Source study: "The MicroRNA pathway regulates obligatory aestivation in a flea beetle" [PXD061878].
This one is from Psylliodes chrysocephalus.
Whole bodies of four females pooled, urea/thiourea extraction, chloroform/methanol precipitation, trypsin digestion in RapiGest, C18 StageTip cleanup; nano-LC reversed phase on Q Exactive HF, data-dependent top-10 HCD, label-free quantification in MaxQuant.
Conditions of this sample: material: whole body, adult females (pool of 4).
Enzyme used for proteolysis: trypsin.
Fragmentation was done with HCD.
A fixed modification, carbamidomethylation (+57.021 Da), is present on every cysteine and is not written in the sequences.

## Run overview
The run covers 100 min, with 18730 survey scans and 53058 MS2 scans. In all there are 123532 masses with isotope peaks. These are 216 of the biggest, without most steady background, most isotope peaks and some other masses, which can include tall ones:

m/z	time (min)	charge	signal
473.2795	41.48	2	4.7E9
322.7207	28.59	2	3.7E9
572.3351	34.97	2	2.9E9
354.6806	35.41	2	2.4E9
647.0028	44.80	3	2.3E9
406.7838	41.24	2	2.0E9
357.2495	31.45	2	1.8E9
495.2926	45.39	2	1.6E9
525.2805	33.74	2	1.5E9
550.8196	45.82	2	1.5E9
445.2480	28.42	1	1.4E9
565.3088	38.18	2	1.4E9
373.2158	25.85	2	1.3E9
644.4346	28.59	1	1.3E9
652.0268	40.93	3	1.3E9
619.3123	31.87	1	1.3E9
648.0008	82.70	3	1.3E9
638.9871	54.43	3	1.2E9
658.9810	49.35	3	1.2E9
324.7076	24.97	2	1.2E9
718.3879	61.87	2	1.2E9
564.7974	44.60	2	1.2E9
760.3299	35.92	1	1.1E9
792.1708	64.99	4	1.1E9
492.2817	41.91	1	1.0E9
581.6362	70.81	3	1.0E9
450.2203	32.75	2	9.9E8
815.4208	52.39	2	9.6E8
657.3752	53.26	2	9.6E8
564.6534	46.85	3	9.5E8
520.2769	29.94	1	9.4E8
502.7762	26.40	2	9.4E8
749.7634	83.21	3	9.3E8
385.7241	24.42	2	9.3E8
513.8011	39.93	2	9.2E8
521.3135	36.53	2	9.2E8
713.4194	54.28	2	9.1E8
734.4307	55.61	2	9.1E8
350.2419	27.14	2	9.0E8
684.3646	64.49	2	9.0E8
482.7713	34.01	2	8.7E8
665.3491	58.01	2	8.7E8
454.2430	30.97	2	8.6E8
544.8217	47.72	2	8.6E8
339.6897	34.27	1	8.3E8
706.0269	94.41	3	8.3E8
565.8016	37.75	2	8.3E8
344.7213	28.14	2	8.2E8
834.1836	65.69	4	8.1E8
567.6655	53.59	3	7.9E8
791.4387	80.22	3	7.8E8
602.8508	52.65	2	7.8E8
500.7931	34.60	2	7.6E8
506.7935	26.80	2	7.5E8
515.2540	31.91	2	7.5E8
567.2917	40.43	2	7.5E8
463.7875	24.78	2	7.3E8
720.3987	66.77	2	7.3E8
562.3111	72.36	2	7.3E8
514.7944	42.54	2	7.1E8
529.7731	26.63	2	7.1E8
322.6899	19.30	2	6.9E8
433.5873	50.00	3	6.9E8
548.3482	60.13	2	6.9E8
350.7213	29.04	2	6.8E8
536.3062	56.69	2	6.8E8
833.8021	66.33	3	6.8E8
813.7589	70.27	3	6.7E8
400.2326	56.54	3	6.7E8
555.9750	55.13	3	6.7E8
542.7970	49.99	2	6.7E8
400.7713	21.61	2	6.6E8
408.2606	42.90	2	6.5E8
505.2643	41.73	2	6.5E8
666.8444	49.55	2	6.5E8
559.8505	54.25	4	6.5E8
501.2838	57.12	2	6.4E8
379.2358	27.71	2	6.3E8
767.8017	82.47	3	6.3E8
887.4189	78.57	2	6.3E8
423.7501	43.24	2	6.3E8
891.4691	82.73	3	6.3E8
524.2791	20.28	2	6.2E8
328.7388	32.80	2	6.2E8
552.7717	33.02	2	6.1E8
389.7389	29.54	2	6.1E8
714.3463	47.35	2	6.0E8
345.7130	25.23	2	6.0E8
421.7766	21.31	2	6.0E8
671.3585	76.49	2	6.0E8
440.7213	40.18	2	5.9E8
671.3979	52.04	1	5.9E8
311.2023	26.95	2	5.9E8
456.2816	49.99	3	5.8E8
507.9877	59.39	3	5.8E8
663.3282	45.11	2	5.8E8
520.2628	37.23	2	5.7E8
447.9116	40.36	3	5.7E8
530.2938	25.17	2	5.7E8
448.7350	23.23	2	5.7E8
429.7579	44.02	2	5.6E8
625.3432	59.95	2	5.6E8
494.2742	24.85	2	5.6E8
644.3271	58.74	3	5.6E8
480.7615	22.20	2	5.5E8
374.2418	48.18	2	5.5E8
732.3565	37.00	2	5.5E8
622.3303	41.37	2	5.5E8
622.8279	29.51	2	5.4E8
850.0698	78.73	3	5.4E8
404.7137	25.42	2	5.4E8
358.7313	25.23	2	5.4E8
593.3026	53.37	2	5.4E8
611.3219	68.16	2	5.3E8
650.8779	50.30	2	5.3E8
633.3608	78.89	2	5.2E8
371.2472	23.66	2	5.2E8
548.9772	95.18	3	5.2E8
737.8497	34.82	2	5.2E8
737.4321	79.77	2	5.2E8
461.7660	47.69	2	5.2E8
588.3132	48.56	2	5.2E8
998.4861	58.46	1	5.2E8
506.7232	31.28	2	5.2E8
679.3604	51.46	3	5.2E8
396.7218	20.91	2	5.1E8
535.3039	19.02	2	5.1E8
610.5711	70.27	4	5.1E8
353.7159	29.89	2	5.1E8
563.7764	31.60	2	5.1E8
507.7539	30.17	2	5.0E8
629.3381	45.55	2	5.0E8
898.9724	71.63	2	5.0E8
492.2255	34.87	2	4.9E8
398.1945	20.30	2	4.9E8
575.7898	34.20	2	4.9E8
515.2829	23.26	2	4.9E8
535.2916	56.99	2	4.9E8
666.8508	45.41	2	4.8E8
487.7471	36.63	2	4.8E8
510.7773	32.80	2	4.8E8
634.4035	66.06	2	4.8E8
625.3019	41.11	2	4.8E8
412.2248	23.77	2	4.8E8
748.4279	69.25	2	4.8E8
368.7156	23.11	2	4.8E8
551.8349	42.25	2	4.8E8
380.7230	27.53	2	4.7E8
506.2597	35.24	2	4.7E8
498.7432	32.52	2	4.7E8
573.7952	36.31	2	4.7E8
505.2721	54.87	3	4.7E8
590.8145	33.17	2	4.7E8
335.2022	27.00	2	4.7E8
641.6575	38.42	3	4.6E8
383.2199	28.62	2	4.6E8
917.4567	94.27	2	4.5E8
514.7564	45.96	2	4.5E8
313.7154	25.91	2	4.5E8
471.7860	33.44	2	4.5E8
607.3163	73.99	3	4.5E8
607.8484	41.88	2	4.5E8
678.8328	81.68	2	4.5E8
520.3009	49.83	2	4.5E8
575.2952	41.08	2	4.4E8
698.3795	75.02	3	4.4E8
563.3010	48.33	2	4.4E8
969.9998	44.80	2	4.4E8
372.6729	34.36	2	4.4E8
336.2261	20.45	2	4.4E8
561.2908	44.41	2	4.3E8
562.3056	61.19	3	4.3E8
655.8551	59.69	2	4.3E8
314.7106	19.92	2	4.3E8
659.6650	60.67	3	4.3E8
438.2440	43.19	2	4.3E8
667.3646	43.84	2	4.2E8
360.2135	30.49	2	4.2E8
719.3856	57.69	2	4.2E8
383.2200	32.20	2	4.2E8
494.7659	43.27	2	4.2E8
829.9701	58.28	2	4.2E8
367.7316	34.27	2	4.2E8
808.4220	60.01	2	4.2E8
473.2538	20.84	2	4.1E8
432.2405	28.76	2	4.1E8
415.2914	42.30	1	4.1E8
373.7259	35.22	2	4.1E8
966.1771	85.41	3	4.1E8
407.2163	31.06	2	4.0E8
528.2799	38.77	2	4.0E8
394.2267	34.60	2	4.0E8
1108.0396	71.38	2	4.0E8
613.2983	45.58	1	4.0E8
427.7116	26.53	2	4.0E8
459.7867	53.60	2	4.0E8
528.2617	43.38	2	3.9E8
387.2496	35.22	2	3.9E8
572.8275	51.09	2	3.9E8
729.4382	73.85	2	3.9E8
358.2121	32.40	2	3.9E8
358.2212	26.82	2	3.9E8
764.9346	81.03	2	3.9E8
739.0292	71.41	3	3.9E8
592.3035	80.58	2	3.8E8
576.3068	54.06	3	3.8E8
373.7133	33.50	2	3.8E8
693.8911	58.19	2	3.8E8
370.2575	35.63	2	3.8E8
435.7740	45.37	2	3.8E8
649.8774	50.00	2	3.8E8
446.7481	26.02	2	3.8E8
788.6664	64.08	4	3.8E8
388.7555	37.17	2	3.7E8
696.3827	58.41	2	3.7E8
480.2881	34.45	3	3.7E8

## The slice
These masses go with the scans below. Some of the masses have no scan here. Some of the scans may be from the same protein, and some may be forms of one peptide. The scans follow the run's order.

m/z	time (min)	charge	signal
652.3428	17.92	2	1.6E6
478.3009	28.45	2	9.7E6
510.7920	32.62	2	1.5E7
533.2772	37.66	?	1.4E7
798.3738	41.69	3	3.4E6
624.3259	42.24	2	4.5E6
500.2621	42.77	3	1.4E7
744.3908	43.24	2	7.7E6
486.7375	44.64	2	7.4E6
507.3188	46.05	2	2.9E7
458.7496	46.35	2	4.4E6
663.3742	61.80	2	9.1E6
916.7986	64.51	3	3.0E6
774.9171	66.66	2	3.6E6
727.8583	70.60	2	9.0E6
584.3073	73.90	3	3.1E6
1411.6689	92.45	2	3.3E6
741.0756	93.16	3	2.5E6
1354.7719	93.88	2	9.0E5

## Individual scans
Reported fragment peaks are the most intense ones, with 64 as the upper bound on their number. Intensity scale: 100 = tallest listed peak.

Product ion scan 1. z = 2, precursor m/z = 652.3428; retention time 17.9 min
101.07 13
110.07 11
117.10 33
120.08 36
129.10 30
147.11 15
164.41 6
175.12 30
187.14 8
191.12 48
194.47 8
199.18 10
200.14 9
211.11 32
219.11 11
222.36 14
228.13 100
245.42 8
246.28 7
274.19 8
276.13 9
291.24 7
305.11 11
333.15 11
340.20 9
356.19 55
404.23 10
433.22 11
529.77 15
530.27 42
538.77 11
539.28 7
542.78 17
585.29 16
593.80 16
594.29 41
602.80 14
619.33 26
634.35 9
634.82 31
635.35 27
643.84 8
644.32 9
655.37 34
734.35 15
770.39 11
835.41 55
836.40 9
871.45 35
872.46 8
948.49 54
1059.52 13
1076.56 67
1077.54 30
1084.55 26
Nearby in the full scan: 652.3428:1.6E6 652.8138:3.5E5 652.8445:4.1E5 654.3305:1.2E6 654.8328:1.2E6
Interpretation: VQQLTDMANKR
Est. probability: 99%
Protein: Tumor suppressor candidate 3 (PSYICH_LOCUS1414, A0A9P0G5Q9)
Peaks accounted for:
101.07: immonium Q
175.12: y1
200.14: a2
211.11: b2-NH3
228.13: b2
356.19: b3
529.77: y9-H2O++
530.27: y9-NH3++
538.77: y9++
593.80: y10-H2O++
594.29: y10-NH3++
602.80: y10++
619.33: y5
643.84: prec-NH3++
734.35: y6
835.41: y7
948.49: y8
1059.52: y9-NH3
1076.56: y9

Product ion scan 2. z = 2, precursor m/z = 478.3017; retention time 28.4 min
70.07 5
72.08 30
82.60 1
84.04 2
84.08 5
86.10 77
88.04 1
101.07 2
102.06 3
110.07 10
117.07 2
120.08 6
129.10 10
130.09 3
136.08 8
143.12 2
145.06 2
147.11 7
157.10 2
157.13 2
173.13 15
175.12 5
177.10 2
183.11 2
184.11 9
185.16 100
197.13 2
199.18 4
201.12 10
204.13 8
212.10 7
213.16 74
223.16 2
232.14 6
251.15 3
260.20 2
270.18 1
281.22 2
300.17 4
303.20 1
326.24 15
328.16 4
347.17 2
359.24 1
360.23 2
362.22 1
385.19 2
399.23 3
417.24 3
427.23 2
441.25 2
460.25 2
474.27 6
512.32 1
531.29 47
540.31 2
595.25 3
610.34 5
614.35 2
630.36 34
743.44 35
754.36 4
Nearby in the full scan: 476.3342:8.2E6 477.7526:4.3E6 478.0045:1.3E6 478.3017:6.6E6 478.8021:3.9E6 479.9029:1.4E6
Interpretation: LVIVGGGGVGK
Est. probability: 99%
Protein: Ras-like protein 2 (PSYICH_LOCUS14347, A0A9P0GMQ0)
Peaks accounted for:
72.08: immonium V
84.08: immonium K-NH3
86.10: immonium L/I
129.10: y1-H2O
130.09: y1-NH3
147.11: y1
157.10: internal VG
185.16: a2
204.13: y2
213.16: b2
270.18: internal IVG
303.20: y3
326.24: b3
360.23: y4
417.24: y5
474.27: y6
531.29: y7
630.36: y8
743.44: y9

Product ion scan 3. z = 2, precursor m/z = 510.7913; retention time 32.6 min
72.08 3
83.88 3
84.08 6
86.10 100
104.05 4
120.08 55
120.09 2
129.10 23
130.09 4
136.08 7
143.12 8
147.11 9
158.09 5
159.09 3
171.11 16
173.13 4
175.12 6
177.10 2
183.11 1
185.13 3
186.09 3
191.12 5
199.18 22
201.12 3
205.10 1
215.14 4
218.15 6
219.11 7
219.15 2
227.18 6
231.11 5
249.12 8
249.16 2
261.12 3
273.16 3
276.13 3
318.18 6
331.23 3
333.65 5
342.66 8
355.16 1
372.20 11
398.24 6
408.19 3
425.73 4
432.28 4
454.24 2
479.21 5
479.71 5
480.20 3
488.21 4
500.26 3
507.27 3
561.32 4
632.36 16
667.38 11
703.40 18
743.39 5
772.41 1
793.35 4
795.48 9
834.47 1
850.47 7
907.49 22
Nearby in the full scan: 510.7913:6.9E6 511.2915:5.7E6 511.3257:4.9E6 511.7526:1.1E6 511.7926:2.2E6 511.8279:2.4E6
Interpretation: IGFAAETIAK
Est. probability: 99%
Protein: Tumor suppressor candidate 3 (PSYICH_LOCUS1414, A0A9P0G5Q9)
Peaks accounted for:
84.08: immonium K-NH3
86.10: immonium L/I
120.08: immonium F
129.10: y1-H2O
130.09: y1-NH3
143.12: a2
147.11: y1
171.11: b2
177.10: internal GF-CO
185.13: internal IA
191.12: internal FA-CO
201.12: y2-NH3
205.10: internal GF
215.14: internal TI
218.15: y2
219.11: internal FA
276.13: internal GFA
318.18: b3
331.23: y3
425.73: y8++
432.28: y4
454.24: y9++
561.32: y5
632.36: y6
703.40: y7
850.47: y8
907.49: y9

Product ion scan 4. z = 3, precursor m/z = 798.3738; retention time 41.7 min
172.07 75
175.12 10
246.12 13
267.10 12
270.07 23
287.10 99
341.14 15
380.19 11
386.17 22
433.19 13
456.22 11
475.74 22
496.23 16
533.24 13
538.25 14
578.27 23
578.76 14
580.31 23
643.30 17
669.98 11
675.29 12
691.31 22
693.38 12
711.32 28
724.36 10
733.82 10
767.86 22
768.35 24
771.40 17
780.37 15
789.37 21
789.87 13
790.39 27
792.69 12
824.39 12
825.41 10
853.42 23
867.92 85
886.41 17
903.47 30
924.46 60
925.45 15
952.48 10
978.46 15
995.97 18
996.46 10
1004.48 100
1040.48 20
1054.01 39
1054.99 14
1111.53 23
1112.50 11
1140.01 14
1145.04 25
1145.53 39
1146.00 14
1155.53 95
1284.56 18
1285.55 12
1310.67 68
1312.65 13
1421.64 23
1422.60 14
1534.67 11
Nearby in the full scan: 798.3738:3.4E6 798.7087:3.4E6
Interpretation: NGDVCISILHEPGDDKFGYEK
Est. probability: 99%
Protein: E2 ubiquitin-conjugating enzyme (PSYICH_LOCUS8552, A0A9P0GG10)
Peaks accounted for:
172.07: b2
270.07: b3-NH3
287.10: b3
386.17: b4
578.27: y10++
711.32: y12++
767.86: y13++
771.40: y6
792.69: prec-NH3+++
824.39: y14++
867.92: y15++
924.46: y16++
995.97: y17-NH3++
1004.48: y17++
1040.48: y9-H2O
1054.01: y18++
1111.53: y19++
1155.53: y10
1284.56: y11
1421.64: y12

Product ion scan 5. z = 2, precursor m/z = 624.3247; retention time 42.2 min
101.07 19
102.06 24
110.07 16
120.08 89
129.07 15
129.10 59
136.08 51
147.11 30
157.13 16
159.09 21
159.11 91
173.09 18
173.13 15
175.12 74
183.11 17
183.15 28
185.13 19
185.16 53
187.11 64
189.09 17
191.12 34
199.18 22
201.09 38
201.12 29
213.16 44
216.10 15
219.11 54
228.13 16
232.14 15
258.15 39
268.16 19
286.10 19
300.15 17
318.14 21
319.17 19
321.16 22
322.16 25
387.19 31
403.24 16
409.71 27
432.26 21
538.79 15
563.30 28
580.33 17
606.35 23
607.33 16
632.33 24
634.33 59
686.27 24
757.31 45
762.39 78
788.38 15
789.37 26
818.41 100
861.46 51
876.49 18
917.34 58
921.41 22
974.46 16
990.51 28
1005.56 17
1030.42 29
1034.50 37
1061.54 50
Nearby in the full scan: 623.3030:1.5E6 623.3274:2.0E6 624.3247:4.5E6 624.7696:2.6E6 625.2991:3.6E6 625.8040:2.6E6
Interpretation: SVAEVQAMLSGR
Est. probability: 99%
Protein: Major facilitator superfamily (MFS) profile domain-containing protein (PSYICH_LOCUS15599, A0A9P0D7K0)
Peaks accounted for:
101.07: immonium Q
102.06: immonium E
159.11: a2
175.12: y1
187.11: b2
232.14: y2
258.15: b3
300.15: internal VAE
319.17: y3
387.19: b4
432.26: y4
563.30: y5
634.33: y6
762.39: y7
861.46: y8
990.51: y9
1061.54: y10

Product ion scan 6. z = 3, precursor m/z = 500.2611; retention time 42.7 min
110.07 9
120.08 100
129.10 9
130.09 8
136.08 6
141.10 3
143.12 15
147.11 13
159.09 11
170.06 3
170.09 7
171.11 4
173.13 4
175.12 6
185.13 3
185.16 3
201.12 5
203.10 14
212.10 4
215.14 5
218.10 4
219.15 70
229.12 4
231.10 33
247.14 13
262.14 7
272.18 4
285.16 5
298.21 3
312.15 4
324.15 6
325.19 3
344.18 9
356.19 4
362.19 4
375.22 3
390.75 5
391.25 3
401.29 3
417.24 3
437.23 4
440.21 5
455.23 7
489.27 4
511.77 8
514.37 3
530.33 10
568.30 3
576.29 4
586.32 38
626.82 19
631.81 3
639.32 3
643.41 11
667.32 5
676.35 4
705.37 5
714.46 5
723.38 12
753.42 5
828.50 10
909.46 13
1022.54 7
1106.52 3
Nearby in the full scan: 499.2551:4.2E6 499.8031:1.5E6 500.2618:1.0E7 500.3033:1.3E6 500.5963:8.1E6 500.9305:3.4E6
Interpretation: FVTEIWHPNIDK
Est. probability: 99%
Protein: E2 ubiquitin-conjugating enzyme (PSYICH_LOCUS8552, A0A9P0GG10)
Peaks accounted for:
110.07: immonium H
120.08: immonium F
129.10: y1-H2O
130.09: y1-NH3
147.11: y1
159.09: immonium W
173.13: internal VT-CO
201.12: internal VT
203.10: internal TE-CO
212.10: internal PN
219.15: a2
229.12: internal ID
231.10: internal TE
247.14: b2
262.14: y2
324.15: internal WH
325.19: internal PNI
344.18: internal TEI
362.19: y6++
375.22: y3
437.23: internal IWH
440.21: internal PNID
455.23: y7++
511.77: y8++
568.30: y5-H2O
576.29: y9++
586.32: y5
626.82: y10++
676.35: y11++
705.37: y6-H2O
723.38: y6
909.46: y7
1022.54: y8
Further peaks fit a co-eluting peptide: GINAILLER/2 at m/z 499.80, with b2 171.11, y1 175.12, b3 285.16, b4 356.19, y3 417.24, y4 530.33, y5 643.41, y6 714.46, y7 828.50

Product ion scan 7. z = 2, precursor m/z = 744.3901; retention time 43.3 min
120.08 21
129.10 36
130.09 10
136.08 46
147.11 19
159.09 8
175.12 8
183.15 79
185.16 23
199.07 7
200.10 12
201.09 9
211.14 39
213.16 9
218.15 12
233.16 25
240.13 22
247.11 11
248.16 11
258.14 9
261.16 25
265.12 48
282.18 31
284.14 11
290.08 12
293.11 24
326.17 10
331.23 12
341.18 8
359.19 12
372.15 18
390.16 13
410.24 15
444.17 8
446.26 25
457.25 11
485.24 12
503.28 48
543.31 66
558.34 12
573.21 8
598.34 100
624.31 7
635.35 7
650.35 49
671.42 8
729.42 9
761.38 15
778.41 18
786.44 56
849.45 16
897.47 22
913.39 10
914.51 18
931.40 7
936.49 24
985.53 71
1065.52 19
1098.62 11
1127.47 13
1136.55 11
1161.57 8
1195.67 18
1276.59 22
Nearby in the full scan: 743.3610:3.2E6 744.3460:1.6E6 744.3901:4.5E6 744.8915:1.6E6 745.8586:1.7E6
Interpretation: EYPIAQGSVPDIAK
Est. probability: 75%
Peaks accounted for:
129.10: y1-H2O
130.09: y1-NH3
136.08: immonium Y
147.11: y1
183.15: internal PI-CO
200.10: internal AQ
211.14: internal PI
218.15: y2
265.12: a2
282.18: internal PIA
293.11: b2
326.17: internal PDI
331.23: y3
341.18: internal GSVP
372.15: b3-H2O
390.16: b3
410.24: internal PIAQ
446.26: y4
485.24: b4-H2O
543.31: y5
598.34: y12++
729.42: y7
786.44: y8
897.47: y9-NH3
914.51: y9
985.53: y10
1098.62: y11
1195.67: y12

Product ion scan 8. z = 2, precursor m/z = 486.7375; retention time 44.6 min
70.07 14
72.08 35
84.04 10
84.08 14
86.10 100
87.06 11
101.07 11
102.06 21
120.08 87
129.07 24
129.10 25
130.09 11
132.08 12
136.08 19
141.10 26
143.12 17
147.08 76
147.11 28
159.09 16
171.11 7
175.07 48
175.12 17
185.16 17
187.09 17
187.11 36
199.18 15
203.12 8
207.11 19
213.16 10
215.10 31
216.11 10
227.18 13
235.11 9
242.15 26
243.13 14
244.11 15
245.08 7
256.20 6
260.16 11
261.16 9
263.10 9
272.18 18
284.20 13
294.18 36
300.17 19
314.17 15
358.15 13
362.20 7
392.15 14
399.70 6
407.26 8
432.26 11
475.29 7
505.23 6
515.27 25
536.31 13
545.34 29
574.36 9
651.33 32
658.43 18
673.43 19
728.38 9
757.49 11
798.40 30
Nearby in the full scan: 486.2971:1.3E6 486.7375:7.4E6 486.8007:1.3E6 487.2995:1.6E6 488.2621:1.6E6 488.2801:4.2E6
Interpretation: SSFDEIFK
Est. probability: 99%
Protein: Ras-like protein 2 (PSYICH_LOCUS14347, A0A9P0GMQ0)
Peaks accounted for:
84.04: immonium E-H2O
84.08: immonium K-NH3
86.10: immonium L/I
102.06: immonium E
120.08: immonium F
129.10: y1-H2O
130.09: y1-NH3
147.08: a2
147.11: y1
175.07: b2
294.18: y2
392.15: internal FDE
399.70: y6++
407.26: y3
505.23: internal FDEI
536.31: y4
651.33: y5
798.40: y6
Further peaks fit a co-eluting peptide: DVVIISAVR/2 at m/z 486.30, with y1 175.12, b2 215.10, b3 314.17, y4 432.26, y5 545.34, y6 658.43, y7 757.49

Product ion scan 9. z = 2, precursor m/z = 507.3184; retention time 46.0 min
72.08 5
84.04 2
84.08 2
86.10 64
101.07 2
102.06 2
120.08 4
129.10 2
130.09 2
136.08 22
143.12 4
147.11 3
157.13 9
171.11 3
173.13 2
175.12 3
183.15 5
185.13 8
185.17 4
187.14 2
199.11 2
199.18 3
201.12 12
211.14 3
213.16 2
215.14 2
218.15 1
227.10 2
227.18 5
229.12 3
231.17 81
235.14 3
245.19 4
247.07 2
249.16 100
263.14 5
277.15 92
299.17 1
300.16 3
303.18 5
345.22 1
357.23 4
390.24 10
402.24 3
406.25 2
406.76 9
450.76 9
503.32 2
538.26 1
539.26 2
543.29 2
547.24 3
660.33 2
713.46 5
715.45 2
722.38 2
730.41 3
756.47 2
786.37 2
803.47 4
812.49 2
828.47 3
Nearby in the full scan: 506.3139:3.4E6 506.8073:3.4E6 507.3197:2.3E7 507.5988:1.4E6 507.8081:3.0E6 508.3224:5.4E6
Interpretation: not identified

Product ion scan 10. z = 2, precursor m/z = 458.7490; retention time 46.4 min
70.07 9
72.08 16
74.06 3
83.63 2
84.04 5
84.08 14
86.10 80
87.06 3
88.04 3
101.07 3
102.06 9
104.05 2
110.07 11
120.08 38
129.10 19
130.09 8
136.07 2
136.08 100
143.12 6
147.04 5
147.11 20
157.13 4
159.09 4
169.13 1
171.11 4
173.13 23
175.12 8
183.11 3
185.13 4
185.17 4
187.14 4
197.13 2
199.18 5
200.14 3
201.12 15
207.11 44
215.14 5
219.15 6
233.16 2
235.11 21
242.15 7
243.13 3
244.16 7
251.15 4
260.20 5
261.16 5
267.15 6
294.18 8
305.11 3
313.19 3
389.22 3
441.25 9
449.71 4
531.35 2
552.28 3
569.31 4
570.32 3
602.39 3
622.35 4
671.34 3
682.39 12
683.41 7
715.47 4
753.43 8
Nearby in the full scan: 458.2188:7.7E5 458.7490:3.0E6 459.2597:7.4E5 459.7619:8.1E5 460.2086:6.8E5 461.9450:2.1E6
Interpretation: YALQFFK
Est. probability: 99%
Protein: Guanine nucleotide-binding protein-like 1 (PSYICH_LOCUS3192, A0A9P0CLZ7)
Peaks accounted for:
84.04: immonium Q-NH3
84.08: immonium K-NH3
86.10: immonium L/I
101.07: immonium Q
120.08: immonium F
129.10: y1-H2O
130.09: y1-NH3
136.08: immonium Y
147.11: y1
157.13: internal AL-CO
185.13: internal AL
207.11: a2
235.11: b2
242.15: internal LQ
294.18: y2
313.19: internal ALQ
389.22: internal LQF
441.25: y3
552.28: y4-NH3
569.31: y4
682.39: y5
753.43: y6

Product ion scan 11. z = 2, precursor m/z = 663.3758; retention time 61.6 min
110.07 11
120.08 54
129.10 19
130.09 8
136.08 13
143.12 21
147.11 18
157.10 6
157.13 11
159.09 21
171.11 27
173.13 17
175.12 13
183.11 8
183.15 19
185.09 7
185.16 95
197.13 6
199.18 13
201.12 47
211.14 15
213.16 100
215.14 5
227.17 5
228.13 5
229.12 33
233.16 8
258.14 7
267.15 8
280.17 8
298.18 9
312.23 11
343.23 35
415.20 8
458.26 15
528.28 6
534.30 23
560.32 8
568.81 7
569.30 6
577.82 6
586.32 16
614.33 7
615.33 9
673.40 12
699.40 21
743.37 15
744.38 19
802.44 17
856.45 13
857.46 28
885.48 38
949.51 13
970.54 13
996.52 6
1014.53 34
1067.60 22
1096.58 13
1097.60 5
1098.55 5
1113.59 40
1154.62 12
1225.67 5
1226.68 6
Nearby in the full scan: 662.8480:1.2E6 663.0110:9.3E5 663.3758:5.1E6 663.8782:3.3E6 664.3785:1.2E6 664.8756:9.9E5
Interpretation: VLVEWLQDPVK
Est. probability: 99%
Protein: Protein farnesyltransferase/geranylgeranyltransferase type-1 subunit alpha (PSYICH_LOCUS13924, A0A9P0GL21)
Peaks accounted for:
129.10: y1-H2O
130.09: y1-NH3
147.11: y1
159.09: immonium W
185.16: a2
197.13: internal PV
201.12: internal VE-CO
213.16: b2
229.12: internal VE
312.23: b3
343.23: y3
415.20: internal VEW
458.26: y4
528.28: internal LVEW
586.32: y5
699.40: y6
885.48: y7
996.52: y8-H2O
1014.53: y8
1113.59: y9
1226.68: y10

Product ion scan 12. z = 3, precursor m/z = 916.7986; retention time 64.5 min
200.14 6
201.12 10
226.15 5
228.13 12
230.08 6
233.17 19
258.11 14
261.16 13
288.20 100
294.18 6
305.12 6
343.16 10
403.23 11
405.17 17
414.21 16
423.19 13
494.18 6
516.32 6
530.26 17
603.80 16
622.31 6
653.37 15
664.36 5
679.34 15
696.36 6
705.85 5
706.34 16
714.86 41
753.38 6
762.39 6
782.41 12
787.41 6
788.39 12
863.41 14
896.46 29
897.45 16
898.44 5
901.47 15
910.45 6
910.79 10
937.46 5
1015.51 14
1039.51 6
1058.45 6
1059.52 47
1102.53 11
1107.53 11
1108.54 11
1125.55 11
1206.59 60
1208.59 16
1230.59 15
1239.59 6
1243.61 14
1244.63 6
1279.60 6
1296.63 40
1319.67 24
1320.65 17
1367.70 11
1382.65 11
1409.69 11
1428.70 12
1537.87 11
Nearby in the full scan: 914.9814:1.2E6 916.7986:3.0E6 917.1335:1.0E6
Interpretation: KPGEQFTLNLDNALFYNEHIDLR at M+1
Est. probability: 99%
Protein: Serpin domain-containing protein (PSYICH_LOCUS15427, A0A9P0GN55)
Peaks accounted for:
200.14: internal LN-CO
226.15: b2
228.13: internal LN
230.08: internal DN
233.17: internal LF-CO
258.11: internal EQ
261.16: internal LF
288.20: y2
343.16: internal NLD
403.23: y3
405.17: internal EQF
516.32: y4
530.26: y8++
603.80: y9++
622.31: b11++
653.37: y5
679.34: b12++
705.85: b13-H2O++
706.34: b13-NH3++
714.86: b13++
762.39: b14-H2O++
782.41: y6
788.39: b7
896.46: y7
901.47: b8
910.45: prec-H2O+++
910.79: prec-NH3+++
1015.51: b9
1039.51: b18-NH3++
1059.52: y8
1107.53: b19-H2O++
1206.59: y9
1230.59: b21++
1243.61: b11
1319.67: y10
1428.70: b13

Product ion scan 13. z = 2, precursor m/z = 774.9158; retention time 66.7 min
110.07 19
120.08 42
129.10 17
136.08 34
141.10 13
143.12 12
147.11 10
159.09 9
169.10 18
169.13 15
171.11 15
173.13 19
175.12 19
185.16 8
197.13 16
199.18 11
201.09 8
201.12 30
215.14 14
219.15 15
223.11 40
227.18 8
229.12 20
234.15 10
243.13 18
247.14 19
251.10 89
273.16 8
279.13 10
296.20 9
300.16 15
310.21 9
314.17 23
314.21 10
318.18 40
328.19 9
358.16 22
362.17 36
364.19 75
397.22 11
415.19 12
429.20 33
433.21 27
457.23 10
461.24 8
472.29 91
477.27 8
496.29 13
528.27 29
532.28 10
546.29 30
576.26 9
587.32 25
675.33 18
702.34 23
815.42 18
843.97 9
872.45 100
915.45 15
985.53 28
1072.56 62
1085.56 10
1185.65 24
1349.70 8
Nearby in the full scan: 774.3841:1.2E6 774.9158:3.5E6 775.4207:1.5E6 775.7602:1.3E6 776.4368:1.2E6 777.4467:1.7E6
Interpretation: SYLLSLGIDDPVTR
Est. probability: 99%
Protein: Vacuolar protein-sorting-associated protein 36 (PSYICH_LOCUS7419, A0A9P0CZJ2)
Peaks accounted for:
136.08: immonium Y
143.12: internal LG-CO
169.13: internal PV-CO
171.11: internal LG
173.13: internal LS-CO
175.12: y1
197.13: internal PV
199.18: internal LL-CO
201.12: internal LS
223.11: a2
227.18: internal LL
229.12: internal ID
251.10: b2
296.20: internal LLS-H2O
314.21: internal LLS
364.19: b3
472.29: y4
477.27: b4
528.27: y10-NH3++
546.29: b5-H2O
587.32: y5
702.34: y6
815.42: y7
872.45: y8
985.53: y9
1072.56: y10
1185.65: y11

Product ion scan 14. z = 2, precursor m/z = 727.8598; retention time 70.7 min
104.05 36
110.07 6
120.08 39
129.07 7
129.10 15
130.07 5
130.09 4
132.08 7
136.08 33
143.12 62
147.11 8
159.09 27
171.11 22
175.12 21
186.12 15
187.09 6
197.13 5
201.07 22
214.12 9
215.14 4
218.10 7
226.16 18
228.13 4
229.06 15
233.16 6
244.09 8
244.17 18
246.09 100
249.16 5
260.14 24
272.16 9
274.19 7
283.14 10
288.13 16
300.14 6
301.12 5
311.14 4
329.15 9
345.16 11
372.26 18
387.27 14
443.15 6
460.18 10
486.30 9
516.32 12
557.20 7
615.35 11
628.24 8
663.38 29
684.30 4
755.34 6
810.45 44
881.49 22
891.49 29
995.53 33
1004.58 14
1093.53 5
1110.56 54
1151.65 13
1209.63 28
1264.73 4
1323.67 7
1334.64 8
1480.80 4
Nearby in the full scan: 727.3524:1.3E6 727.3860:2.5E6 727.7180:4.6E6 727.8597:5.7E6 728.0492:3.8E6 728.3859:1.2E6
Interpretation: MNVDNAFFELVR
Est. probability: 99%
Protein: Ras-like protein 2 (PSYICH_LOCUS14347, A0A9P0GMQ0)
Peaks accounted for:
104.05: immonium M
120.08: immonium F
175.12: y1
186.12: internal NV-CO
214.12: internal NV
218.10: a2
229.06: b2-NH3
246.09: b2
274.19: y2
329.15: internal NVD
345.16: b3
387.27: y3
443.15: b4-NH3
516.32: y4
557.20: b5-NH3
628.24: b6-NH3
663.38: y5
810.45: y6
881.49: y7
995.53: y8
1093.53: y9-NH3
1110.56: y9
1209.63: y10
1323.67: y11

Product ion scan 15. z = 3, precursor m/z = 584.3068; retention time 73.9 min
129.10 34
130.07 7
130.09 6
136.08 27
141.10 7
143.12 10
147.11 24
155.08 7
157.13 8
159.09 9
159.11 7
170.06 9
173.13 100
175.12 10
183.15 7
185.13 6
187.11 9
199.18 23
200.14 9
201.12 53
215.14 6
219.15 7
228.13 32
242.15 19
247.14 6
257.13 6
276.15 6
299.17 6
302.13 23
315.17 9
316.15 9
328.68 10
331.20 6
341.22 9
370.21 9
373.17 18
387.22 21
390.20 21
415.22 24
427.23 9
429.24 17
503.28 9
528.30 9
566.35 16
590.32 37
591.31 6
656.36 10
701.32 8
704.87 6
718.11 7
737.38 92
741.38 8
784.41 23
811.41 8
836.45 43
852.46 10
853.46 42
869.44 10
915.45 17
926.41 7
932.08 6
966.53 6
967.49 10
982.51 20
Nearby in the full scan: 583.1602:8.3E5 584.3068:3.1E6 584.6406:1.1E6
Interpretation: VSDIIQQMVFSINEK
Est. probability: 99%
Protein: Serpin domain-containing protein (PSYICH_LOCUS15427, A0A9P0GN55)
Peaks accounted for:
129.10: y1-H2O
130.09: y1-NH3
147.11: y1
159.11: a2
187.11: b2
276.15: y2
302.13: b3
315.17: internal SIN
316.15: internal SDI
370.21: internal IQQ
373.17: y3-NH3
387.22: a4
390.20: y3
415.22: b4
429.24: internal SDII
503.28: y4
528.30: b5
590.32: y5
656.36: b6
737.38: y6
784.41: b7
836.45: y7
915.45: b8
967.49: y8

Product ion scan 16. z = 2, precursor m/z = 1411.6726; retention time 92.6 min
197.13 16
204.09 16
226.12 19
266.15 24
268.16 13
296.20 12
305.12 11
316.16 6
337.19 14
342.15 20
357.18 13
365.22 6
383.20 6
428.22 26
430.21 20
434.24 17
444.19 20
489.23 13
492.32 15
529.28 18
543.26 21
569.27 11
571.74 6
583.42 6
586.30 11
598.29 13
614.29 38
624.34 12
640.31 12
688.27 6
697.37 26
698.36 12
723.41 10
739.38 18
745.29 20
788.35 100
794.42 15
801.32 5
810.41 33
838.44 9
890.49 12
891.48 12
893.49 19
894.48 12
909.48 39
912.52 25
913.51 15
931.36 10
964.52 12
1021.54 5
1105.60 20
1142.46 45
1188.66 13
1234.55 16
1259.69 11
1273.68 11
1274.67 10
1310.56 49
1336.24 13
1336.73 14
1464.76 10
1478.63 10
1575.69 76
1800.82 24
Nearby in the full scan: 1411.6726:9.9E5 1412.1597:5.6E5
Interpretation: unidentified

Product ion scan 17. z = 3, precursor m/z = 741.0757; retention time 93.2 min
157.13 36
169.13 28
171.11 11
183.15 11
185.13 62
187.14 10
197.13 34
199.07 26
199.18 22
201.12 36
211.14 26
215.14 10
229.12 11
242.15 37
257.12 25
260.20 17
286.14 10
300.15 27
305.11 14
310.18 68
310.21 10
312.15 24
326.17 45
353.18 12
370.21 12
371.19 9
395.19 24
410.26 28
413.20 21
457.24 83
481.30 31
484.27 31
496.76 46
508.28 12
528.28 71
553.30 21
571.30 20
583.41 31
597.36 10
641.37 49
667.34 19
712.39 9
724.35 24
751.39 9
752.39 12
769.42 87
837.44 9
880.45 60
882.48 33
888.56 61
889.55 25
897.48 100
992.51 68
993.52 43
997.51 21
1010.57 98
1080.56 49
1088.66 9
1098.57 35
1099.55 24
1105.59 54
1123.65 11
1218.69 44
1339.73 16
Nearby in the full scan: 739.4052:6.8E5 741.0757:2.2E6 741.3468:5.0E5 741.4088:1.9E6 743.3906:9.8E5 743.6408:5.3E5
Interpretation: LALGEIDGIDTLLQQLAFYK
Est. probability: 99%
Protein: Beta-catenin-like protein 1 (PSYICH_LOCUS6040, A0A9P0G7Q0)
Peaks accounted for:
157.13: a2
171.11: internal LG
185.13: b2
187.14: internal TL-CO
197.13: internal TL-H2O
201.12: internal ID-CO
215.14: internal TL
229.12: internal ID
242.15: internal LQ
257.12: internal QQ
286.14: internal IDG
300.15: internal LGE
310.18: y2
370.21: internal LQQ
371.19: internal ALGE
457.24: y3
484.27: b5
528.28: y4
597.36: b6
641.37: y5
712.39: b7
751.39: b8-H2O
752.39: y6-NH3
769.42: b8
880.45: y7-NH3
882.48: b9
897.48: y7
997.51: b10
1010.57: y8
1080.56: b11-H2O
1098.57: b11
1123.65: y9
1339.73: y11
Further peaks fit a co-eluting peptide: LLTHSDPLDLLPVESIESIFGTPLILK/4 at m/z 740.92, with y2 260.20, y5 583.41, b6 667.34, y8 888.56, b9 992.51, b10 1105.59

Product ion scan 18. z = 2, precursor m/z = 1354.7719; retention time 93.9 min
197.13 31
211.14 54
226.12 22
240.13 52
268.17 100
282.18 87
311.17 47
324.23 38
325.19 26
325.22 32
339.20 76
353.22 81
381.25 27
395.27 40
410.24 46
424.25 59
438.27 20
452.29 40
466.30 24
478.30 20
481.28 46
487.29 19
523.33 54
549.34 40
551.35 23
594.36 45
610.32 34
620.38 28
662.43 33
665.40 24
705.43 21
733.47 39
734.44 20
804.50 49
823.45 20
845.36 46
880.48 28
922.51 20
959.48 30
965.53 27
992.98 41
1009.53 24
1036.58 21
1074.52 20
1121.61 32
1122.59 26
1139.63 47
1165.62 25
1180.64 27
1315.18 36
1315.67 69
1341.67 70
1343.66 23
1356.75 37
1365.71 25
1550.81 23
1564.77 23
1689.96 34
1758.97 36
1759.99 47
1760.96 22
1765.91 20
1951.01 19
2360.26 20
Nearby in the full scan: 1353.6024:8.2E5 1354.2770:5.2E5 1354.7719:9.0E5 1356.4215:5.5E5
Interpretation: no confident match

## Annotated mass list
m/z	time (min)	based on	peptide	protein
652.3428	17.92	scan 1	VQQLTDMANKR	Tumor suppressor candidate 3 (A0A9P0G5Q9)
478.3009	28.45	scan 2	LVIVGGGGVGK	Ras-like protein 2 (A0A9P0GMQ0)
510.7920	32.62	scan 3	IGFAAETIAK	Tumor suppressor candidate 3 (A0A9P0G5Q9)
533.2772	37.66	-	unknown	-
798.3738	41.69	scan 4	NGDVCISILHEPGDDKFGYEK	E2 ubiquitin-conjugating enzyme (A0A9P0GG10)
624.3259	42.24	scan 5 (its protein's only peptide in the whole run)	SVAEVQAMLSGR	Major facilitator superfamily (MFS) profile domain-containing protein (A0A9P0D7K0) (rests on one peptide)
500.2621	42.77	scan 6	FVTEIWHPNIDK	E2 ubiquitin-conjugating enzyme (A0A9P0GG10)
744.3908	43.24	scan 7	EYPIAQGSVPDIAK (uncertain)	-
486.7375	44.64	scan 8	SSFDEIFK	Ras-like protein 2 (A0A9P0GMQ0)
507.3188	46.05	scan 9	unknown	-
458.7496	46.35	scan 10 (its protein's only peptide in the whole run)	YALQFFK	Guanine nucleotide-binding protein-like 1 (A0A9P0CLZ7) (rests on one peptide)
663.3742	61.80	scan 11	VLVEWLQDPVK	Protein farnesyltransferase/geranylgeranyltransferase type-1 subunit alpha (A0A9P0GL21)
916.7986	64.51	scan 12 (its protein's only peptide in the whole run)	KPGEQFTLNLDNALFYNEHIDLR at M+1	Serpin domain-containing protein (A0A9P0GN55) (rests on one peptide)
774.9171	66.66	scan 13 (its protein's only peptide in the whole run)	SYLLSLGIDDPVTR	Vacuolar protein-sorting-associated protein 36 (A0A9P0CZJ2) (rests on one peptide)
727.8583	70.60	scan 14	MNVDNAFFELVR	Ras-like protein 2 (A0A9P0GMQ0)
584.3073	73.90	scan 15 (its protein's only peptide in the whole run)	VSDIIQQMVFSINEK	Serpin domain-containing protein (A0A9P0GN55) (rests on one peptide)
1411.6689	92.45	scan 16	unknown	-
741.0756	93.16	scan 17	LALGEIDGIDTLLQQLAFYK	Beta-catenin-like protein 1 (A0A9P0G7Q0)
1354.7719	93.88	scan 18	unknown	-

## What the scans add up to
- Scans 1 and 3: 2 peptides of Tumor suppressor candidate 3 (PSYICH_LOCUS1414, A0A9P0G5Q9). These scans cover residues 33-43 and 151-160 of its 326 residues.
- Scans 2, 8 and 14: 3 peptides of Ras-like protein 2 (PSYICH_LOCUS14347, A0A9P0GMQ0). These scans cover residues 18-28, 100-107 and 163-174 of its 202 residues.
- Scans 4 and 6: 2 peptides of E2 ubiquitin-conjugating enzyme (PSYICH_LOCUS8552, A0A9P0GG10). These scans cover residues 74-106 of its 169 residues.
- Scans 12 and 15: 2 peptides of Serpin domain-containing protein (PSYICH_LOCUS15427, A0A9P0GN55). These scans cover residues 137-159 and 393-407 of its 458 residues.